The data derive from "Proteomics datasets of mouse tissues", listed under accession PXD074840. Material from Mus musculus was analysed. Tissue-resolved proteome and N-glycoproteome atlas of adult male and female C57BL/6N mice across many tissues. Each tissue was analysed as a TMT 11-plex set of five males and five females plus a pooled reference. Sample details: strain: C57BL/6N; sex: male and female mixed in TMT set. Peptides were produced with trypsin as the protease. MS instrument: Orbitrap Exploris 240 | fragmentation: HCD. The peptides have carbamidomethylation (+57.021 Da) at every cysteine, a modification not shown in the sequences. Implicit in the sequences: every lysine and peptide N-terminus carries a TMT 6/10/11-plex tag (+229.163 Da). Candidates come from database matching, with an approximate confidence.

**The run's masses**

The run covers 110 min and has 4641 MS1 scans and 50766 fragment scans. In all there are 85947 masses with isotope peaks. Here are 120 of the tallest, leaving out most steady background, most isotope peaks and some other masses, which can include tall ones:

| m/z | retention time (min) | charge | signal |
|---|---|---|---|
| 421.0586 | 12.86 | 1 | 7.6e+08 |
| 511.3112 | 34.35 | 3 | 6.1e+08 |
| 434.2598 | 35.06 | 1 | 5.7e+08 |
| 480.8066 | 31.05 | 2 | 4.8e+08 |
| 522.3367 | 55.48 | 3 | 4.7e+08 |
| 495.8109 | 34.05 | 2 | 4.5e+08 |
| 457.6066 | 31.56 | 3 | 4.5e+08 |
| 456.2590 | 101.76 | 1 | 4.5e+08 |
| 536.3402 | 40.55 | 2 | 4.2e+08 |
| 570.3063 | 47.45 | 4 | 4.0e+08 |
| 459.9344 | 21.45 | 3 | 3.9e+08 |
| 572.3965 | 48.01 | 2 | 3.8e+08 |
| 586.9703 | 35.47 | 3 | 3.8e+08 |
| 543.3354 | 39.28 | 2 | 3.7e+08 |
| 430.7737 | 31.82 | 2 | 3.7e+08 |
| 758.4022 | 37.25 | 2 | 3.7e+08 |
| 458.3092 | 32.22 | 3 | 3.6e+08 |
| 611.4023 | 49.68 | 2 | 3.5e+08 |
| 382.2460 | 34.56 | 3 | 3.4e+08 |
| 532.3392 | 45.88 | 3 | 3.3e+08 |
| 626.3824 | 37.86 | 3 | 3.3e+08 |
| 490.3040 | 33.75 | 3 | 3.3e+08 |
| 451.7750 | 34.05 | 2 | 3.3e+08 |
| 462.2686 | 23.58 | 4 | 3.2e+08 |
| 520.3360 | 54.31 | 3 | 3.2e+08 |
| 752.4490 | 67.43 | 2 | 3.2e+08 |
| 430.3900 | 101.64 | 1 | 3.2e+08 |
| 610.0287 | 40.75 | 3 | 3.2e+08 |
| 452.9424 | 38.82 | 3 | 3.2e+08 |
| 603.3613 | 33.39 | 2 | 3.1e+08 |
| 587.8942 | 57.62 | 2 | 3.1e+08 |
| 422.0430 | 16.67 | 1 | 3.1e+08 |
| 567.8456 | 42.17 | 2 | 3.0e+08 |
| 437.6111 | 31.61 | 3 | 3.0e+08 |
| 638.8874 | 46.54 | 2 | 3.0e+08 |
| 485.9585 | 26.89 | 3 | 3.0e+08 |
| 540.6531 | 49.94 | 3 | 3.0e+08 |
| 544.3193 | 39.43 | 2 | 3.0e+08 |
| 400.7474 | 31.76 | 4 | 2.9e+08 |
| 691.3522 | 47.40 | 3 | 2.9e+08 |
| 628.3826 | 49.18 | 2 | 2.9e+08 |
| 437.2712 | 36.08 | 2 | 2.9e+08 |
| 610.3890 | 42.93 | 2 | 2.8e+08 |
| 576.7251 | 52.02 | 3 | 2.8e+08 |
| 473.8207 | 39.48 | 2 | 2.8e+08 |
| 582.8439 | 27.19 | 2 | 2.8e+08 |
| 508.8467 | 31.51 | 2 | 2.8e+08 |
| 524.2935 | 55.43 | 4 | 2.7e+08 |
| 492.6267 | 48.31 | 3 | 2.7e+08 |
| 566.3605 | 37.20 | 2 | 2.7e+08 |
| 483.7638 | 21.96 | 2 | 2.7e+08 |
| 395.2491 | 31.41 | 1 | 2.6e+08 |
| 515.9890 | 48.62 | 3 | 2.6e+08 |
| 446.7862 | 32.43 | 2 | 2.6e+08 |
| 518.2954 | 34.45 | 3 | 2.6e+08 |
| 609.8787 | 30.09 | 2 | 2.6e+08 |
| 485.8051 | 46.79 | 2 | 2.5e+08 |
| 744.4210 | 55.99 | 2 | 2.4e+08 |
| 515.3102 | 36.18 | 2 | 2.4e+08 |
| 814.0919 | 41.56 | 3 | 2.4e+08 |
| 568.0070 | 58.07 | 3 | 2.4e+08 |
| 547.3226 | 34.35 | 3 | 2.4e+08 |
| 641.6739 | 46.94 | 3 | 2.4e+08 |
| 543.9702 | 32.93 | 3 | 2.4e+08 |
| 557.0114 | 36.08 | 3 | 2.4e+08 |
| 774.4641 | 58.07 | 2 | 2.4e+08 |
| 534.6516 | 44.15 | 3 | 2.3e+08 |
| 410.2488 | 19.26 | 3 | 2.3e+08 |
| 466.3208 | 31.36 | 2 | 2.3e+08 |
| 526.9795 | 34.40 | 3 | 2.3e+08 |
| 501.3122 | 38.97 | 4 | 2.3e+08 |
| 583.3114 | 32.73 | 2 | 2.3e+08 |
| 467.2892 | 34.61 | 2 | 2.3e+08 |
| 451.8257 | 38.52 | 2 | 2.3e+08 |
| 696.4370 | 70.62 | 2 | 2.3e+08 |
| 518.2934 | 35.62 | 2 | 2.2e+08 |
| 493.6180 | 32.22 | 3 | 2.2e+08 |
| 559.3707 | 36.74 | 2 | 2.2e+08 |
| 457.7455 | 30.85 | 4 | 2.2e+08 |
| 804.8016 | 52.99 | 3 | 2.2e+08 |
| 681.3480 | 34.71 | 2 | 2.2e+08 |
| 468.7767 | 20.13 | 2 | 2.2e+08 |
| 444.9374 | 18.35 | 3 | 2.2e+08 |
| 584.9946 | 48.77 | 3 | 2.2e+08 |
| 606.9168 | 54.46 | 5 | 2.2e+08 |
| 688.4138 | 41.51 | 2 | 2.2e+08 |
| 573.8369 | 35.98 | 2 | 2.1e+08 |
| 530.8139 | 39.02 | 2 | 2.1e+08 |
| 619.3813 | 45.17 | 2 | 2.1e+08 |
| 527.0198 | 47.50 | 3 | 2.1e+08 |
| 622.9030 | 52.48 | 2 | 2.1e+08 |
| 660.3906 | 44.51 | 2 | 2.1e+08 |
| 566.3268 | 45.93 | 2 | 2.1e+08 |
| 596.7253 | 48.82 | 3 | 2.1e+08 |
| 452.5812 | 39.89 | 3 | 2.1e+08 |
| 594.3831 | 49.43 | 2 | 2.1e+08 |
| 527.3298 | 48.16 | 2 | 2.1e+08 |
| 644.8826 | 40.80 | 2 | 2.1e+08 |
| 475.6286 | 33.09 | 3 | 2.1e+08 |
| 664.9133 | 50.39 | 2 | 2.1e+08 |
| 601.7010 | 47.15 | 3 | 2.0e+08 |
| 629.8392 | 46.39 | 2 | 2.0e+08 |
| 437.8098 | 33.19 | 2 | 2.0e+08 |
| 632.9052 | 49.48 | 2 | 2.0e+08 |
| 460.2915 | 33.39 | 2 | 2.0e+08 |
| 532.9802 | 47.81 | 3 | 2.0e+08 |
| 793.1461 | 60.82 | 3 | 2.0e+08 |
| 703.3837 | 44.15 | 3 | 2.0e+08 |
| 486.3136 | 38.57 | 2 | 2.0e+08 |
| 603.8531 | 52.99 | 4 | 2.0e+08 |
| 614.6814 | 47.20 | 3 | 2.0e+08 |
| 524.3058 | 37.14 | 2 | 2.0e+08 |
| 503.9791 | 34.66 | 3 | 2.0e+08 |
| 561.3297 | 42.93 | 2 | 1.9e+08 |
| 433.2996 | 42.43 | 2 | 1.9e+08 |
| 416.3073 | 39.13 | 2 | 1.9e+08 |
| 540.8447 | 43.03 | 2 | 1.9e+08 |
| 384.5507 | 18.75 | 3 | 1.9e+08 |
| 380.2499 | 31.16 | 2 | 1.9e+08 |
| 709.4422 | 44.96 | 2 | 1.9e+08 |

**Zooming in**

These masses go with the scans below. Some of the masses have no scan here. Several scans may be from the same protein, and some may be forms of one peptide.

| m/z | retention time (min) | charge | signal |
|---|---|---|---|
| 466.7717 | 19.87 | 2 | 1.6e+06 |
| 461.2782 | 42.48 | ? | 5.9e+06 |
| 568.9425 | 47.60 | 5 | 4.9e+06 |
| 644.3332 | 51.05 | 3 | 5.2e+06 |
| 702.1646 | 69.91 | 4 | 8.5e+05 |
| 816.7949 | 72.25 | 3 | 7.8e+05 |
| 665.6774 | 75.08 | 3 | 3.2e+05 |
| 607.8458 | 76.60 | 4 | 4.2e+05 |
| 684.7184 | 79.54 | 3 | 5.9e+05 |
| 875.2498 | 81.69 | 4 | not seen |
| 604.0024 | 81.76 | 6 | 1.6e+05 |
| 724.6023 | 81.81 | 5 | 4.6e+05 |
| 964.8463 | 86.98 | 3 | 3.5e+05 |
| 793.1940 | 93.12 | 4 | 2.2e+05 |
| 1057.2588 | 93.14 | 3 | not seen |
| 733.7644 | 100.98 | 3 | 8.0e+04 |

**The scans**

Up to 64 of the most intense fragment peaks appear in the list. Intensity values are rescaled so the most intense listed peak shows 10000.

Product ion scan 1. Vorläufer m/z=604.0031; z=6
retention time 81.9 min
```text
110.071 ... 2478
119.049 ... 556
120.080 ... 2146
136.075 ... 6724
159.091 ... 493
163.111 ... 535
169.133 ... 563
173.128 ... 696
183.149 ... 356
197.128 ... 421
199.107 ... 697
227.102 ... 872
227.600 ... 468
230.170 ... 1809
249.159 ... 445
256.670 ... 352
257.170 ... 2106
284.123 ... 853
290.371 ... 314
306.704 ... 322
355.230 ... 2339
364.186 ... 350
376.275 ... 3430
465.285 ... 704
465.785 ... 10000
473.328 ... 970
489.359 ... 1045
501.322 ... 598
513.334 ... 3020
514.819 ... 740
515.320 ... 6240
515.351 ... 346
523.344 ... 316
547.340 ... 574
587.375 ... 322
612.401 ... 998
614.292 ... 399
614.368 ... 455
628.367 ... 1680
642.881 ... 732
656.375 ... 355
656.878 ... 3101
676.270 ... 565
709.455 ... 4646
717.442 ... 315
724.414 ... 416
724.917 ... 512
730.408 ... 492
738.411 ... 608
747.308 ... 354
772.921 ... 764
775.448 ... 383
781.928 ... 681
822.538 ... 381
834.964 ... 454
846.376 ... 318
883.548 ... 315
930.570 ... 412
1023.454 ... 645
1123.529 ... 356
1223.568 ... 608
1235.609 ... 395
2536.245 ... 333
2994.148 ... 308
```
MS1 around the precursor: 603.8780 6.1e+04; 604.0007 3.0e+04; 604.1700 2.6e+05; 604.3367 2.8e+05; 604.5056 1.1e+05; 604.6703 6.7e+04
Annotated peaks: 110.071 [imm. H], 120.080 [imm. F], 136.075 [imm. Y], 169.133 [int(VP-CO)], 197.128 [int(VP)], 199.107 [int(PE-CO)], 227.102 [int(PE)], 230.170 [cleaved tag], 257.170 [y2^2], 284.123 [int(PEG)], 306.704 [y3^2], 355.230 [y4^2], 364.186 [int(YSL)], 376.275 [y1], 465.785 [b4^2], 513.334 [y2], 515.320 [b5^2], 612.401 [y3], 628.367 [b7^2], 656.878 [b8^2], 709.455 [y4], 730.408 [y10^2], 738.411 [b9^2], 772.921 [b10-H2O^2], 781.928 [b10^2], 822.538 [y5], 930.570 [b4]
Interpretation: DLKDVPEGYSLYLAHEFFDVLPVHK - 99%

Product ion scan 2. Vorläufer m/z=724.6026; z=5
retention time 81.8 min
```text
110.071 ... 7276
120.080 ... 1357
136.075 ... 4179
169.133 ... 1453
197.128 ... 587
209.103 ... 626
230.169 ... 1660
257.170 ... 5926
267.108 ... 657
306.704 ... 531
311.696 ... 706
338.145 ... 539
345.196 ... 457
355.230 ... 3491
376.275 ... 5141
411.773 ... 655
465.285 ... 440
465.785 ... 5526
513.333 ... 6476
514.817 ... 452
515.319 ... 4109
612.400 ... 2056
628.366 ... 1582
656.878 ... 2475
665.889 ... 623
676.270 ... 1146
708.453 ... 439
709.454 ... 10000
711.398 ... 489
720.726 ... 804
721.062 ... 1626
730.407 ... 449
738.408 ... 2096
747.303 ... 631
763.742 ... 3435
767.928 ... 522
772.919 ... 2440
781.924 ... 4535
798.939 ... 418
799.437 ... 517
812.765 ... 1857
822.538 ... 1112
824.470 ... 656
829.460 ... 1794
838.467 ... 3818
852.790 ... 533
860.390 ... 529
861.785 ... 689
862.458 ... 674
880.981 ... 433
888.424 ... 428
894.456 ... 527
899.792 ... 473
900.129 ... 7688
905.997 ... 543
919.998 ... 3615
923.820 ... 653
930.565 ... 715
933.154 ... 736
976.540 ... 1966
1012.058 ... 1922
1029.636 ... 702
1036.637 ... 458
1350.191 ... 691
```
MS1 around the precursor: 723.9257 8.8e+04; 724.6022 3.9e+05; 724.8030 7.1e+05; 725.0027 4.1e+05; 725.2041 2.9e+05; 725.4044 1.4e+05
The same neutral mass as scan 1, in a different charge state and at about the same time. Shared peaks include that scan's y2, y2^2, y3, y3^2, y4, y4^2, y5 and y10^2.
Annotated peaks: 110.071 [imm. H], 120.080 [imm. F], 136.075 [imm. Y], 169.133 [int(VP-CO)], 197.128 [int(VP)], 209.103 [int(AH)], 230.169 [cleaved tag], 257.170 [y2^2], 267.108 [int(HE)], 306.704 [y3^2], 338.145 [int(AHE)], 345.196 [b1], 355.230 [y4^2], 376.275 [y1], 411.773 [y5^2], 465.785 [b4^2], 513.333 [y2], 515.319 [b5^2], 612.400 [y3], 628.366 [b7^2], 656.878 [b8^2], 665.889 [y9^2], 709.454 [y4], 720.726 [b15^3], 721.062 [b15^3 iso1], 730.407 [y10^2], 738.408 [b9^2], 763.742 [b16^3], 772.919 [b10-H2O^2], 781.924 [b10^2], 798.939 [y11^2], 799.437 [y11^2 iso1], 812.765 [b17^3], 822.538 [y5], 829.460 [b11-H2O^2], 838.467 [b11^2], 861.785 [b18^3], 900.129 [b19^3], 919.998 [b12^2], 930.565 [b4], 933.154 [b20^3], 976.540 [b13^2], 1012.058 [b14^2], 1029.636 [b5], 1036.637 [y7]
Interpretation: DLKDVPEGYSLYLAHEFFDVLPVHK - 99%

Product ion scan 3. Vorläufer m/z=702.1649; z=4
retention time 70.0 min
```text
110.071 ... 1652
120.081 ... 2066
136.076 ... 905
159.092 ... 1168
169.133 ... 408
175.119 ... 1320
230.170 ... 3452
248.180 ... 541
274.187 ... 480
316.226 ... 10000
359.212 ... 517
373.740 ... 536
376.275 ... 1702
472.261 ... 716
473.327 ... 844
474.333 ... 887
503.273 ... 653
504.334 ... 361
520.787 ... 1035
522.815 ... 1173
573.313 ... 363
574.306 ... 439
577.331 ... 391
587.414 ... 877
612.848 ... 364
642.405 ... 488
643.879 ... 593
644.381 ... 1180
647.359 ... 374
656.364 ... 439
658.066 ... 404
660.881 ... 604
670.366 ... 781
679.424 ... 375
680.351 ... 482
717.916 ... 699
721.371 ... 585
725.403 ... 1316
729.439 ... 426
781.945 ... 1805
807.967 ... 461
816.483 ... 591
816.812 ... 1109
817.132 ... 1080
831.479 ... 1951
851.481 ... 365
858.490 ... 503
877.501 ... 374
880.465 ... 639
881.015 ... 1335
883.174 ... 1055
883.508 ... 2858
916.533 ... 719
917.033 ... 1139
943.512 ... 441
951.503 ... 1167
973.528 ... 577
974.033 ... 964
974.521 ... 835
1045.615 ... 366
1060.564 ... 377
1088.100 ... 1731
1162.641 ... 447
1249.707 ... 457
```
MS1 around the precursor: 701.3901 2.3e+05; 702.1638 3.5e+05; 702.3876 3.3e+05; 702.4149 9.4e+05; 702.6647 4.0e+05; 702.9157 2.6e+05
Annotated peaks: 120.081 [imm. F], 230.170 [cleaved tag], 316.226 [y3^2], 359.212 [b1], 373.740 [y4^2], 376.275 [y1], 574.306 [b3], 658.066 [y13^3], 660.881 [b7^2], 721.371 [b4], 725.403 [b8^2], 729.439 [y4-NH3], 781.945 [b9^2], 807.967 [y12^2], 816.483 [y17^3], 816.812 [y17^3 iso1], 831.479 [b10^2], 858.490 [y5-NH3], 881.015 [b11^2], 916.533 [b12^2], 917.033 [b12^2 iso1], 1045.615 [y7], 1088.100 [b15^2]
Interpretation: ESQFLKEELVVAVEDVRK - 99%

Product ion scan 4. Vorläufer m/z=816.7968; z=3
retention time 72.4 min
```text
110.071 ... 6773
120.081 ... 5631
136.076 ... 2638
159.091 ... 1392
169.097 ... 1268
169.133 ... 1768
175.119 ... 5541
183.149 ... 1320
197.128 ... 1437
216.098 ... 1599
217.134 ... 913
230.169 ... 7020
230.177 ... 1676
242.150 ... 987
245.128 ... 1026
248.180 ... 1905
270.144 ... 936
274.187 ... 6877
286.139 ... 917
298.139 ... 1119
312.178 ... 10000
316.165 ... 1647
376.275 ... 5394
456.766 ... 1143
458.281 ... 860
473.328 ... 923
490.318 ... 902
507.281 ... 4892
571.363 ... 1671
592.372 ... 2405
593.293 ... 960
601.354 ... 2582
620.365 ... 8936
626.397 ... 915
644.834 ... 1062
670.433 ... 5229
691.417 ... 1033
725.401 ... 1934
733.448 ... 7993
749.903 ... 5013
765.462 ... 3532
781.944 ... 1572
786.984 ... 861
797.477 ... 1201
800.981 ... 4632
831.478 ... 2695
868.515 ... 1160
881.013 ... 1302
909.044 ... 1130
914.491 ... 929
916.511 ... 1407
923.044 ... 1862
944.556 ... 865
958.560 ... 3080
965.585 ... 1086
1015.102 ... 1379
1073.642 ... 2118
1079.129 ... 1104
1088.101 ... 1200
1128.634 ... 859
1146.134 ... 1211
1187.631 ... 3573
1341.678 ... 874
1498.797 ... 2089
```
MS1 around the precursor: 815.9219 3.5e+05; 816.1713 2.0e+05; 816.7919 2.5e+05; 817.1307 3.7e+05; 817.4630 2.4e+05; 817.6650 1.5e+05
Relative to scan 3, this peptide measures about 357.26 Da lighter. Recurring here: scan 3's b8^2, b9^2, b10^2, b11^2 and b15^2.
Annotated peaks: 120.081 [imm. F], 175.119 [y1], 230.169 [cleaved tag], 274.187 [y2], 725.401 [b8^2], 781.944 [b9^2], 831.478 [b10^2], 881.013 [b11^2], 1088.101 [b15^2], 1128.634 [y10]
Interpretation: ESQFLKEELVVAVEDVR - 90%

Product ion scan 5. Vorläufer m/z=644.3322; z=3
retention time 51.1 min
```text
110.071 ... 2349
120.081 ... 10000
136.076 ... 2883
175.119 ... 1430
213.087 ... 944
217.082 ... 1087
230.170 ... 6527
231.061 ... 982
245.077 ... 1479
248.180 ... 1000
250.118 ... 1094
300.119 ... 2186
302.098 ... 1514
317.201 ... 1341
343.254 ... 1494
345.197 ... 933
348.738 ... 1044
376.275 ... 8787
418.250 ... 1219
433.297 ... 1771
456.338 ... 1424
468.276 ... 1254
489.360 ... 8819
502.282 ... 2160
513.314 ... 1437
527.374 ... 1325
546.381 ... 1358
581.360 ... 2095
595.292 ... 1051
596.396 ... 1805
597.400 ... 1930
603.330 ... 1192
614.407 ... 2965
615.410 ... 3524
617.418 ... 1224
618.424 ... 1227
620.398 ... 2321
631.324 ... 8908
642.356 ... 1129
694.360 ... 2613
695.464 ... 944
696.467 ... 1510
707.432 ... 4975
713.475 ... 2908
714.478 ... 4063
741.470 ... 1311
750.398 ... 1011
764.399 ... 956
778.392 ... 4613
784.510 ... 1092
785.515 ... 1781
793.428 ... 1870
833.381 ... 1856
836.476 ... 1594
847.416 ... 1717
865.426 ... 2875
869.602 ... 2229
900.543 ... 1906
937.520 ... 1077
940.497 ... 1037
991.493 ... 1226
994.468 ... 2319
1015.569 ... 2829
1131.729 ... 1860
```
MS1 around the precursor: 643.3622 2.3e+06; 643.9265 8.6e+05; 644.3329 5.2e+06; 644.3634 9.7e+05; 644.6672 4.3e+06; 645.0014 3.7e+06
Annotated peaks: 120.081 [imm. F], 217.082 [int(SE)], 230.170 [cleaved tag], 317.201 [b1], 376.275 [y1], 489.360 [y2], 502.282 [b3], 603.330 [a4], 620.398 [y3], 631.324 [b4], 707.432 [y4], 750.398 [a5], 778.392 [b5], 836.476 [y5], 847.416 [b6-H2O], 865.426 [b6], 937.520 [y6], 994.468 [b7]
Interpretation: SANEFSETESMLK - 99%

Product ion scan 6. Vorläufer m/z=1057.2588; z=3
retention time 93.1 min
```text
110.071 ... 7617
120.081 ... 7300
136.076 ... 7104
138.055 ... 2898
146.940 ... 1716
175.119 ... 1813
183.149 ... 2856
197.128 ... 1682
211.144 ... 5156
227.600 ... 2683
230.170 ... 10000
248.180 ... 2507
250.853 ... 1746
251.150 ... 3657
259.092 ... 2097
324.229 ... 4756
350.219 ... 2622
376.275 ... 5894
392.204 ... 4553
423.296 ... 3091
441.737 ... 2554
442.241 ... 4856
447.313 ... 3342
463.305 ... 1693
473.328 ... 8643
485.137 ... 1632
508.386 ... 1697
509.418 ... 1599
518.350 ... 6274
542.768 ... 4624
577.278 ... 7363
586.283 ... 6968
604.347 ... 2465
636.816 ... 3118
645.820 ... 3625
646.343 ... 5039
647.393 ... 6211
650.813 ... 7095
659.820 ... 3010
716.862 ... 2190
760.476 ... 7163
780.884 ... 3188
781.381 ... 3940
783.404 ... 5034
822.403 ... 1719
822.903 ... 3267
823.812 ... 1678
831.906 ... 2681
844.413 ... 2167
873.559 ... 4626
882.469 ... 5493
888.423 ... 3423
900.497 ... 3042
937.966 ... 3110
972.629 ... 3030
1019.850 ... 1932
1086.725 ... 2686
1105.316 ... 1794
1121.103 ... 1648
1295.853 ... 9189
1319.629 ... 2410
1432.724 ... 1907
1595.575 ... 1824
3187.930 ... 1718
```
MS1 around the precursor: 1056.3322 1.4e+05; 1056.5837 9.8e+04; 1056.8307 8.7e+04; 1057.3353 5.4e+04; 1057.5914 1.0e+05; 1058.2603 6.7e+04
Annotated peaks: 110.071 [imm. H], 120.081 [imm. F], 183.149 [int(PL-CO)], 197.128 [int(VP)], 211.144 [int(PL)], 230.170 [cleaved tag], 324.229 [int(PLL)], 376.275 [y1], 392.204 [b5^2], 423.296 [int(VPLL)], 441.737 [b6^2], 447.313 [y2], 518.350 [y3], 542.768 [b8^2], 577.278 [b9-H2O^2], 586.283 [b9^2], 646.343 [b4], 647.393 [y4], 650.813 [b10-H2O^2], 659.820 [b10^2], 760.476 [y5], 780.884 [b12^2], 781.381 [b12^2 iso1], 783.404 [b5], 822.403 [b13-H2O^2], 822.903 [b13-H2O^2 iso1], 873.559 [y6], 882.469 [b6], 888.423 [b14^2], 937.966 [b15^2], 972.629 [y7], 1295.853 [y10]
Interpretation: AVMDHVSDSFLETNVPLLVLIEAAK - 99%

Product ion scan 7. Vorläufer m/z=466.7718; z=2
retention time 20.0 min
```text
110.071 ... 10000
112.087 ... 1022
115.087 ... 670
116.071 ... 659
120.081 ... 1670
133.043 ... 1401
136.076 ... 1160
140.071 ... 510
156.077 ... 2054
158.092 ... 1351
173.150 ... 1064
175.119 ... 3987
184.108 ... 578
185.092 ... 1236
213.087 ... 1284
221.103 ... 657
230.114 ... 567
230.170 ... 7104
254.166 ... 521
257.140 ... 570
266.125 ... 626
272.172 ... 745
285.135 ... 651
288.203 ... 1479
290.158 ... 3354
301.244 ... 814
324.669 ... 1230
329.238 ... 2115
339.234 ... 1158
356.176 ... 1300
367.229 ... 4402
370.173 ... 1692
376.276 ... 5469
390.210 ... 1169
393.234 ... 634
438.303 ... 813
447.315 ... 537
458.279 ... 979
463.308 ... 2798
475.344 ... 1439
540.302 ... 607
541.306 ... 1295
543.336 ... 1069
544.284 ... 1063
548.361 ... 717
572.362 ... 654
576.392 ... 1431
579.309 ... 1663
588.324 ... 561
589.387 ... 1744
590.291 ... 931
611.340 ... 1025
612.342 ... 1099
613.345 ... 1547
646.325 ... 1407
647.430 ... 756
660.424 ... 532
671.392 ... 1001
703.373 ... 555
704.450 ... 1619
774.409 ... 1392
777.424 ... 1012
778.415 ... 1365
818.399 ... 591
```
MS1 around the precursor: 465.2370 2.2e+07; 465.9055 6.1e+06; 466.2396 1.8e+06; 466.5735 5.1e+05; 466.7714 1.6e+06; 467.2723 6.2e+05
Annotated peaks: 112.087 [imm. R-NH3], 158.092 [y1-NH3], 175.119 [y1], 230.170 [cleaved tag], 390.210 [y4], 543.336 [b3], 590.291 [y6], 671.392 [b5]
Interpretation: IAEAGSR - 90%

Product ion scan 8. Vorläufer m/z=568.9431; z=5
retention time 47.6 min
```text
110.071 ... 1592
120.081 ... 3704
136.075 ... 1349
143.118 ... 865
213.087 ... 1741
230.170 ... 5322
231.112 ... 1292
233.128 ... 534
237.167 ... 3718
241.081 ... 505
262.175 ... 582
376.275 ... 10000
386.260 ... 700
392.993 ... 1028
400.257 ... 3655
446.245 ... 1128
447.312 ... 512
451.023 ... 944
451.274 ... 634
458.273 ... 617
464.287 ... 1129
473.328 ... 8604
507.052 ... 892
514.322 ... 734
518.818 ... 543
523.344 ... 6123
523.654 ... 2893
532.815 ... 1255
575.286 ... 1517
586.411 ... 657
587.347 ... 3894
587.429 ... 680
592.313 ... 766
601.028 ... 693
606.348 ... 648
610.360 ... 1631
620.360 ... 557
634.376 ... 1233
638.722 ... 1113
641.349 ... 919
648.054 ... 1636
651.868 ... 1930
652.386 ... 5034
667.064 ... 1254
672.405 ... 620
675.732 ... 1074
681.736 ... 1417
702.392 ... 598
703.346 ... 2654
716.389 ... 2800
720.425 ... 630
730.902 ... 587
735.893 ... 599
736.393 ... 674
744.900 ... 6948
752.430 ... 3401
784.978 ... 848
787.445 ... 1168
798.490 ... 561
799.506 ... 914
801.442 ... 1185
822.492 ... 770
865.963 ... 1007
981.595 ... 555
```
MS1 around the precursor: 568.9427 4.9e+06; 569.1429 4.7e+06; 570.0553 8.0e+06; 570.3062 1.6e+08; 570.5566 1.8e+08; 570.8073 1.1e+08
Annotated peaks: 110.071 [imm. H], 120.081 [imm. F], 136.075 [imm. Y], 213.087 [int(PD)], 230.170 [cleaved tag], 237.167 [y2^2], 376.275 [y1], 400.257 [b3^2], 464.287 [b4^2], 473.328 [y2], 523.654 [b7^3], 532.815 [b5^2], 586.411 [y3], 587.429 [b1], 606.348 [b6^2], 610.360 [b9^3], 648.054 [b10^3], 681.736 [b11^3], 752.430 [b13^3], 784.978 [b7^2], 798.490 [y5], 799.506 [b3]
Interpretation: KPDQHFKPYLTPDLPK - 99%

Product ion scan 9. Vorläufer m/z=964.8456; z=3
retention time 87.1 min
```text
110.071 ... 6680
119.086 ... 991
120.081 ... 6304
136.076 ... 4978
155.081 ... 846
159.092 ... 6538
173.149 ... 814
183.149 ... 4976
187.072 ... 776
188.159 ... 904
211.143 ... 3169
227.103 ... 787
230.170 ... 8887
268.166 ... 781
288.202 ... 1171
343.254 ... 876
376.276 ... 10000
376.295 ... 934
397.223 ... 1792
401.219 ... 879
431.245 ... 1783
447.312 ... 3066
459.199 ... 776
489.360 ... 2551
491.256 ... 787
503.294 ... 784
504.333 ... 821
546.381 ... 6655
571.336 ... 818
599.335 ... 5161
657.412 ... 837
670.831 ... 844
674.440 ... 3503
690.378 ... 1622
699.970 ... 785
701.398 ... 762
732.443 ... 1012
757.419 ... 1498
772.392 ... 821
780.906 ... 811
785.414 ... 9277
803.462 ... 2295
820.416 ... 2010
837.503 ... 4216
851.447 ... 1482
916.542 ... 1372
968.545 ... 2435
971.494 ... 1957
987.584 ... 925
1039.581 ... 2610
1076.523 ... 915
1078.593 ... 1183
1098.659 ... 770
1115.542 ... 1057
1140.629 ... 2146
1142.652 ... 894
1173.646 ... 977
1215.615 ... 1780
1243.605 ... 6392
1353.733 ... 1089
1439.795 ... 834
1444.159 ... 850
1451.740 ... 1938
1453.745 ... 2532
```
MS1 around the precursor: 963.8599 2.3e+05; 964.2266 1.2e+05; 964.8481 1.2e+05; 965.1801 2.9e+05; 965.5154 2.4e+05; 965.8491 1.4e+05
Annotated peaks: 136.076 [imm. Y], 159.092 [imm. W], 183.149 [int(PI-CO)], 211.143 [int(PI)], 230.170 [cleaved tag], 376.276 [y1], 397.223 [int(PIW)], 401.219 [int(WLT)], 431.245 [b2], 459.199 [int(WSGQ)], 489.360 [y2], 546.381 [y3], 571.336 [a4], 599.335 [b4], 657.412 [y4-NH3], 674.440 [y4], 757.419 [a5], 785.414 [b5], 837.503 [y5], 968.545 [y6], 971.494 [b6], 1039.581 [y7], 1115.542 [b8], 1140.629 [y8], 1215.615 [a9], 1243.605 [b9], 1439.795 [y10], 1453.745 [b11]
Interpretation: SNPAWWSGQPIWLTAMYQGLK - 99%

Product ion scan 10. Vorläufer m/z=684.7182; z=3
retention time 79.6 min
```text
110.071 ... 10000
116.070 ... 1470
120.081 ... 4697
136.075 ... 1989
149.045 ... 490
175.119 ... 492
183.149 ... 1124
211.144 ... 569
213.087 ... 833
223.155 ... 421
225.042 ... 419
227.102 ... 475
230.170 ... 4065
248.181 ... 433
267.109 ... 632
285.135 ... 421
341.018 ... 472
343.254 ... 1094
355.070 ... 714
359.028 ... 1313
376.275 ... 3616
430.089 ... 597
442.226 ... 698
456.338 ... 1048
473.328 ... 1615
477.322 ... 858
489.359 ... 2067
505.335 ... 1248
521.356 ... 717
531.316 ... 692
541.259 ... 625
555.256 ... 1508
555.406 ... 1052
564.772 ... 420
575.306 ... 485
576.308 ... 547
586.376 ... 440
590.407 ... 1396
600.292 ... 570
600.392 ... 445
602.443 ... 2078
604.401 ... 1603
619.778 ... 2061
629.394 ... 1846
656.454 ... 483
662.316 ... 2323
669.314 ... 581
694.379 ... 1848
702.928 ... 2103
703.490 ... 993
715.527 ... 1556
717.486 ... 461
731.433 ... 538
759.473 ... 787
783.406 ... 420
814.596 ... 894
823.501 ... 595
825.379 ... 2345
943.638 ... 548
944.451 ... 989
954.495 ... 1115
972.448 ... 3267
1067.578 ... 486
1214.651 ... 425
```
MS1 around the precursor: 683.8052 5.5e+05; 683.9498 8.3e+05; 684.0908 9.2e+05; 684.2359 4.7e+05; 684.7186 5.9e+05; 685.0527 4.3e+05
Annotated peaks: 110.071 [imm. H], 120.081 [imm. F], 136.075 [imm. Y], 230.170 [cleaved tag], 267.109 [int(HE)], 285.135 [int(FH)], 376.275 [y1], 489.359 [y2], 555.256 [b6^2], 602.443 [y3], 619.778 [b7^2], 662.316 [b3], 669.314 [b8^2], 715.527 [y4], 814.596 [y5], 825.379 [b4], 943.638 [y6], 944.451 [a5], 972.448 [b5]
Interpretation: MWDYFHEVLLIK - 99%

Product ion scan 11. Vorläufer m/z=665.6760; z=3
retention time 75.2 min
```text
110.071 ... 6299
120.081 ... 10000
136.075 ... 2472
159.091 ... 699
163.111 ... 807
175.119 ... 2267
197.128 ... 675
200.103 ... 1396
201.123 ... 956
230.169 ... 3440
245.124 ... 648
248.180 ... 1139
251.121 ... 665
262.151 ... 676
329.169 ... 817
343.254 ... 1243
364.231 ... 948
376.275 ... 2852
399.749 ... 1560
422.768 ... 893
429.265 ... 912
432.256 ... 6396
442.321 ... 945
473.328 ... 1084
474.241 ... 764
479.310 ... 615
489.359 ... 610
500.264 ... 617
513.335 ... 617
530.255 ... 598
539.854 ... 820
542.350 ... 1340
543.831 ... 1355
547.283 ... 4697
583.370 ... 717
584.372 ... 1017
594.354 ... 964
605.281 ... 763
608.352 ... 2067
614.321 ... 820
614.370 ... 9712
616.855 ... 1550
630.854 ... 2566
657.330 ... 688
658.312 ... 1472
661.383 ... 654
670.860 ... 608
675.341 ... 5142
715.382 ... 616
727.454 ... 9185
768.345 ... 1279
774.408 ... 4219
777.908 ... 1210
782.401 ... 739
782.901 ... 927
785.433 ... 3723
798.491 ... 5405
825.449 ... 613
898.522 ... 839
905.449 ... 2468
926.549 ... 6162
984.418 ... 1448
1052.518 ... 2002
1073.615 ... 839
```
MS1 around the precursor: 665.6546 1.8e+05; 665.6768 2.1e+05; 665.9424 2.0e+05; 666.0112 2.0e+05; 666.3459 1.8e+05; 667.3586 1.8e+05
Annotated peaks: 136.075 [imm. Y], 175.119 [y1], 230.169 [cleaved tag], 429.265 [b2], 474.241 [y5], 542.350 [b3], 605.281 [y6], 768.345 [y7], 785.433 [b5], 898.522 [b6], 984.418 [y9]
Interpretation: QALQDLLSEYMGNAGR - 90%

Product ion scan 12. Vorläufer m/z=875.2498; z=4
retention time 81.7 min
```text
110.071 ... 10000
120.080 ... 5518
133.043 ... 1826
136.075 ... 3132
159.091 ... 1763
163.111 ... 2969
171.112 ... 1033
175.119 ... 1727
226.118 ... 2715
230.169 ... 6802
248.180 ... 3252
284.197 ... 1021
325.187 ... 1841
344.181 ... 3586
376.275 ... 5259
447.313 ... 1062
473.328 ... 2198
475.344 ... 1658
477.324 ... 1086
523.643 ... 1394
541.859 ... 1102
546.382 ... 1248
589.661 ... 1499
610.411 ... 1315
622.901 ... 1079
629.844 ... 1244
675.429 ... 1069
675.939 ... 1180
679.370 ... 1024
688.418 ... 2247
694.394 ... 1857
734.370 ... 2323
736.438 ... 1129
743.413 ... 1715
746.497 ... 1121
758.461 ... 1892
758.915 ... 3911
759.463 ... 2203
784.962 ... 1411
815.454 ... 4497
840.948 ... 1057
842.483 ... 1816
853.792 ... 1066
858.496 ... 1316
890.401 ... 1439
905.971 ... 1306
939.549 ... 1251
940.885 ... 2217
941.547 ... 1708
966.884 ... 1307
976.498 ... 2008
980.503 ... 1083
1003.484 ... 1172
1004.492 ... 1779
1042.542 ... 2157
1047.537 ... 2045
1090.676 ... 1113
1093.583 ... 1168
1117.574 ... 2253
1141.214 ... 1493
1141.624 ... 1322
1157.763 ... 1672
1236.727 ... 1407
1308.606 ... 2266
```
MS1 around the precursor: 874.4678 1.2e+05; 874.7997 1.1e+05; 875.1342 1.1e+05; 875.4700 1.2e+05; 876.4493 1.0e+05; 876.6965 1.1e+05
Annotated peaks: 133.043 [imm. C(cam)], 230.169 [cleaved tag], 376.275 [y1], 688.418 [y4], 734.370 [b5], 976.498 [b7], 1047.537 [b8]
Interpretation: MSASQLEALCPQVINAALALAAKPQSK - 60%
Looks chimeric with: DGLLDVVEALQSPLVDKK, charge 3, m/z 876.19; its peaks: 743.413 [b5], 842.483 [b6], 941.547 [b7], 1141.624 [b9], 1157.763 [y6]

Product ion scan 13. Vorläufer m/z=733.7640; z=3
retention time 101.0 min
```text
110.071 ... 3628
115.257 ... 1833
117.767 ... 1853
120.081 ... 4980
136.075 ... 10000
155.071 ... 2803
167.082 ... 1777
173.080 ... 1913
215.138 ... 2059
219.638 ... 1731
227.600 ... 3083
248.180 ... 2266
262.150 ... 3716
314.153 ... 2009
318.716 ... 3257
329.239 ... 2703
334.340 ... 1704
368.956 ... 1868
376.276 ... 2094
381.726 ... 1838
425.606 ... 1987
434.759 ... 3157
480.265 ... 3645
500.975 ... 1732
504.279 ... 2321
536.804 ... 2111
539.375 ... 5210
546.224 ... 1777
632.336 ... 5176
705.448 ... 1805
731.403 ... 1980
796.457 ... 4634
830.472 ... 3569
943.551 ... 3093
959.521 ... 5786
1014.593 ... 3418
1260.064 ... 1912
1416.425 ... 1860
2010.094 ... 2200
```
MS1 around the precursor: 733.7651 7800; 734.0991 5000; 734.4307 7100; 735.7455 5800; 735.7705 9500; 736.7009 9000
Annotated peaks: 136.075 [imm. Y], 262.150 [y2], 329.239 [b1], 504.279 [y4], 539.375 [b3], 632.336 [y6], 731.403 [y7], 796.457 [b5], 830.472 [y8], 943.551 [y9], 959.521 [b6], 1014.593 [y10]
Interpretation: VPIPCYLIALVVGALESR - 99%

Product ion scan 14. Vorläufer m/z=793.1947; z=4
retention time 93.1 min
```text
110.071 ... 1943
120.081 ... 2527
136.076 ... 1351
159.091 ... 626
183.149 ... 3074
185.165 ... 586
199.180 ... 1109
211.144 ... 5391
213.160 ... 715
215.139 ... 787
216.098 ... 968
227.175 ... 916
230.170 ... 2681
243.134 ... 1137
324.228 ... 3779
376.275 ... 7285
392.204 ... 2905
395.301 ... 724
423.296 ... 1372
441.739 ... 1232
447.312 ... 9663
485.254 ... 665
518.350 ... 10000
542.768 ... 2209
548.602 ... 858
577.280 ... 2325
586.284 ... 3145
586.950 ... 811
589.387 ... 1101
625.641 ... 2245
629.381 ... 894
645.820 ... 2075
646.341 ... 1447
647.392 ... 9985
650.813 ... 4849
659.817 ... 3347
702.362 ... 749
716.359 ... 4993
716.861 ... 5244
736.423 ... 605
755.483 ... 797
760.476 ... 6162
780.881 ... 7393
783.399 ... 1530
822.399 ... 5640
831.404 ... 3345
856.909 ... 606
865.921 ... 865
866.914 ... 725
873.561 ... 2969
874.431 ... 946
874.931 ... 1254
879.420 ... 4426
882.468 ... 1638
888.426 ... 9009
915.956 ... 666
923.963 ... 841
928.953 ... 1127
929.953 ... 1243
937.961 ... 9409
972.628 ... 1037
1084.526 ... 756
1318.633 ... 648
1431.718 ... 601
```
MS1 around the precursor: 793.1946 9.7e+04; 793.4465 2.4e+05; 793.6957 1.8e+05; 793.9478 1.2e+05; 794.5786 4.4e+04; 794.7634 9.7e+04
The same neutral mass as scan 6, at another charge and at about the same time. The peaks in common include that scan's b15^2, y1, y2, y3, y4, y5, y6 and y7.
Annotated peaks: 110.071 [imm. H], 120.081 [imm. F], 183.149 [int(PL-CO)], 185.165 [int(LV-CO)], 199.180 [int(LL-CO)], 211.144 [int(PL)], 213.160 [int(LV)], 215.139 [int(LE-CO)], 216.098 [int(TN)], 227.175 [int(LL)], 230.170 [cleaved tag], 243.134 [int(LE)], 324.228 [int(PLL)], 376.275 [y1], 392.204 [b5^2], 423.296 [int(VPLL)], 441.739 [b6^2], 447.312 [y2], 485.254 [b7^2], 518.350 [y3], 542.768 [b8^2], 577.280 [b9-H2O^2], 586.284 [b9^2], 629.381 [y4-H2O], 646.341 [b4], 647.392 [y4], 650.813 [b10-H2O^2], 659.817 [b10^2], 716.359 [b11^2], 716.861 [b11^2 iso1], 760.476 [y5], 780.881 [b12^2], 783.399 [b5], 822.399 [b13-H2O^2], 831.404 [b13^2], 873.561 [y6], 879.420 [b14-H2O^2], 882.468 [b6], 888.426 [b14^2], 928.953 [b15-H2O^2], 937.961 [b15^2], 972.628 [y7], 1084.526 [b8], 1318.633 [b10], 1431.718 [b11]
Interpretation: AVMDHVSDSFLETNVPLLVLIEAAK - 99%

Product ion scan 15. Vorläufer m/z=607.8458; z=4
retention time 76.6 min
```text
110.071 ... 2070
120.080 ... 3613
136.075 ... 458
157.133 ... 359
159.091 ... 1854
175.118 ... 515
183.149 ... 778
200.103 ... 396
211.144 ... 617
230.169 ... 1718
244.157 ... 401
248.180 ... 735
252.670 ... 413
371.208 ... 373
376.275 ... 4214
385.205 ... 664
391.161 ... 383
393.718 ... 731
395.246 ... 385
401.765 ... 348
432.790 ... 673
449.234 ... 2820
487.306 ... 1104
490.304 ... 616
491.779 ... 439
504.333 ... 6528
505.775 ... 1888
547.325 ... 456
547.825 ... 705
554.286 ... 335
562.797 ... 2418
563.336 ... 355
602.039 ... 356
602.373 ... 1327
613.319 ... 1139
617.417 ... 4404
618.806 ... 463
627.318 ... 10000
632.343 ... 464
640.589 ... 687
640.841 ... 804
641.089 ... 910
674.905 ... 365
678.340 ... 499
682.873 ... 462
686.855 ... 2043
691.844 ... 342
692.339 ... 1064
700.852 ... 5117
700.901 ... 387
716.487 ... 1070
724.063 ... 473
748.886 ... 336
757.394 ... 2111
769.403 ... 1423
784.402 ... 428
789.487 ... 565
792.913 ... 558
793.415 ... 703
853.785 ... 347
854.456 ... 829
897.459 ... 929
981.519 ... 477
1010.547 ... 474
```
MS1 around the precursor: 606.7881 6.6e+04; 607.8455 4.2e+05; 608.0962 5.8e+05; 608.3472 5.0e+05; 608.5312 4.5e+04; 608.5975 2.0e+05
Annotated peaks: 110.071 [imm. H], 120.080 [imm. F], 200.103 [int(AQ)], 230.169 [cleaved tag], 244.157 [y2-NH3^2], 252.670 [y2^2], 376.275 [y1], 385.205 [b5^2], 391.161 [int(NEF)], 449.234 [b6^2], 487.306 [y2-NH3], 504.333 [y2], 505.775 [b7^2], 554.286 [b8-NH3^2], 562.797 [b8^2], 617.417 [y3], 618.806 [b9-NH3^2], 627.318 [b9^2], 632.343 [b4], 691.844 [b10-H2O^2], 692.339 [b10-NH3^2], 700.852 [b10^2], 700.901 [y10-H2O^2], 716.487 [y4], 748.886 [b11-NH3^2], 757.394 [b11^2], 769.403 [b5], 784.402 [b12-NH3^2], 792.913 [b12^2], 793.415 [b12^2 iso1], 897.459 [b6], 1010.547 [b7]
Interpretation: DLSSHQLNEFLAQVLQK - 99%

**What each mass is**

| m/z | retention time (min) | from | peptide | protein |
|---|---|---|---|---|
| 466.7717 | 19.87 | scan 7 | IAEAGSR | Ctnna1 (or a close relative) |
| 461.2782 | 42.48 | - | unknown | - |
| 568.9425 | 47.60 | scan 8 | KPDQHFKPYLTPDLPK | Enpp3 |
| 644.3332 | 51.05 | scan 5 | SANEFSETESMLK | Lta4h |
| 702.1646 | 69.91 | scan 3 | ESQFLKEELVVAVEDVRK | Ctnna1 |
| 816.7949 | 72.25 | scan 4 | ESQFLKEELVVAVEDVR | Ctnna1 |
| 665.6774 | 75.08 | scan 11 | QALQDLLSEYMGNAGR | Ctnna1 |
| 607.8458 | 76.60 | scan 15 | DLSSHQLNEFLAQVLQK | Lta4h |
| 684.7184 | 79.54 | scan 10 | MWDYFHEVLLIK | Enpp3 |
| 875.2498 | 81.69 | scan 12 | MSASQLEALCPQVINAALALAAKPQSK (uncertain) | Ctnna1, if the peptide is right |
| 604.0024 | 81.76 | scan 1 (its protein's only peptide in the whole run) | DLKDVPEGYSLYLAHEFFDVLPVHK | Ndufaf7 (rests on one peptide) |
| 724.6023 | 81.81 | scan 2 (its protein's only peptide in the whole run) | DLKDVPEGYSLYLAHEFFDVLPVHK | Ndufaf7 (rests on one peptide) |
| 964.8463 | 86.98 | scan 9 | SNPAWWSGQPIWLTAMYQGLK | Enpp3 |
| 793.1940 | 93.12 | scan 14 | AVMDHVSDSFLETNVPLLVLIEAAK | Ctnna1 |
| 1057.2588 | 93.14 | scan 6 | AVMDHVSDSFLETNVPLLVLIEAAK | Ctnna1 |
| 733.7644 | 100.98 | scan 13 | VPIPCYLIALVVGALESR | Lta4h |

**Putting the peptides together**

- Scans 3, 4, 6, 7, 11 and 14: 5 peptides of Catenin alpha-1 (Ctnna1, P26231). These scans cover residues 82-99, 342-357, 385-409 and 749-755 of its 906 residues. 1 of the peptides could also come from a close relative. Scan 12 may belong here too.
- Scans 5, 13 and 15: 3 peptides of Leukotriene A-4 hydrolase (Lta4h, P24527). These scans cover residues 196-213, 231-243 and 494-510 of its 611 residues.
- Scans 8, 9 and 10: 3 peptides of Ectonucleotide pyrophosphatase/phosphodiesterase family member 3 (Enpp3, Q6DYE8). These scans cover residues 245-265, 430-445 and 723-734 of its 874 residues.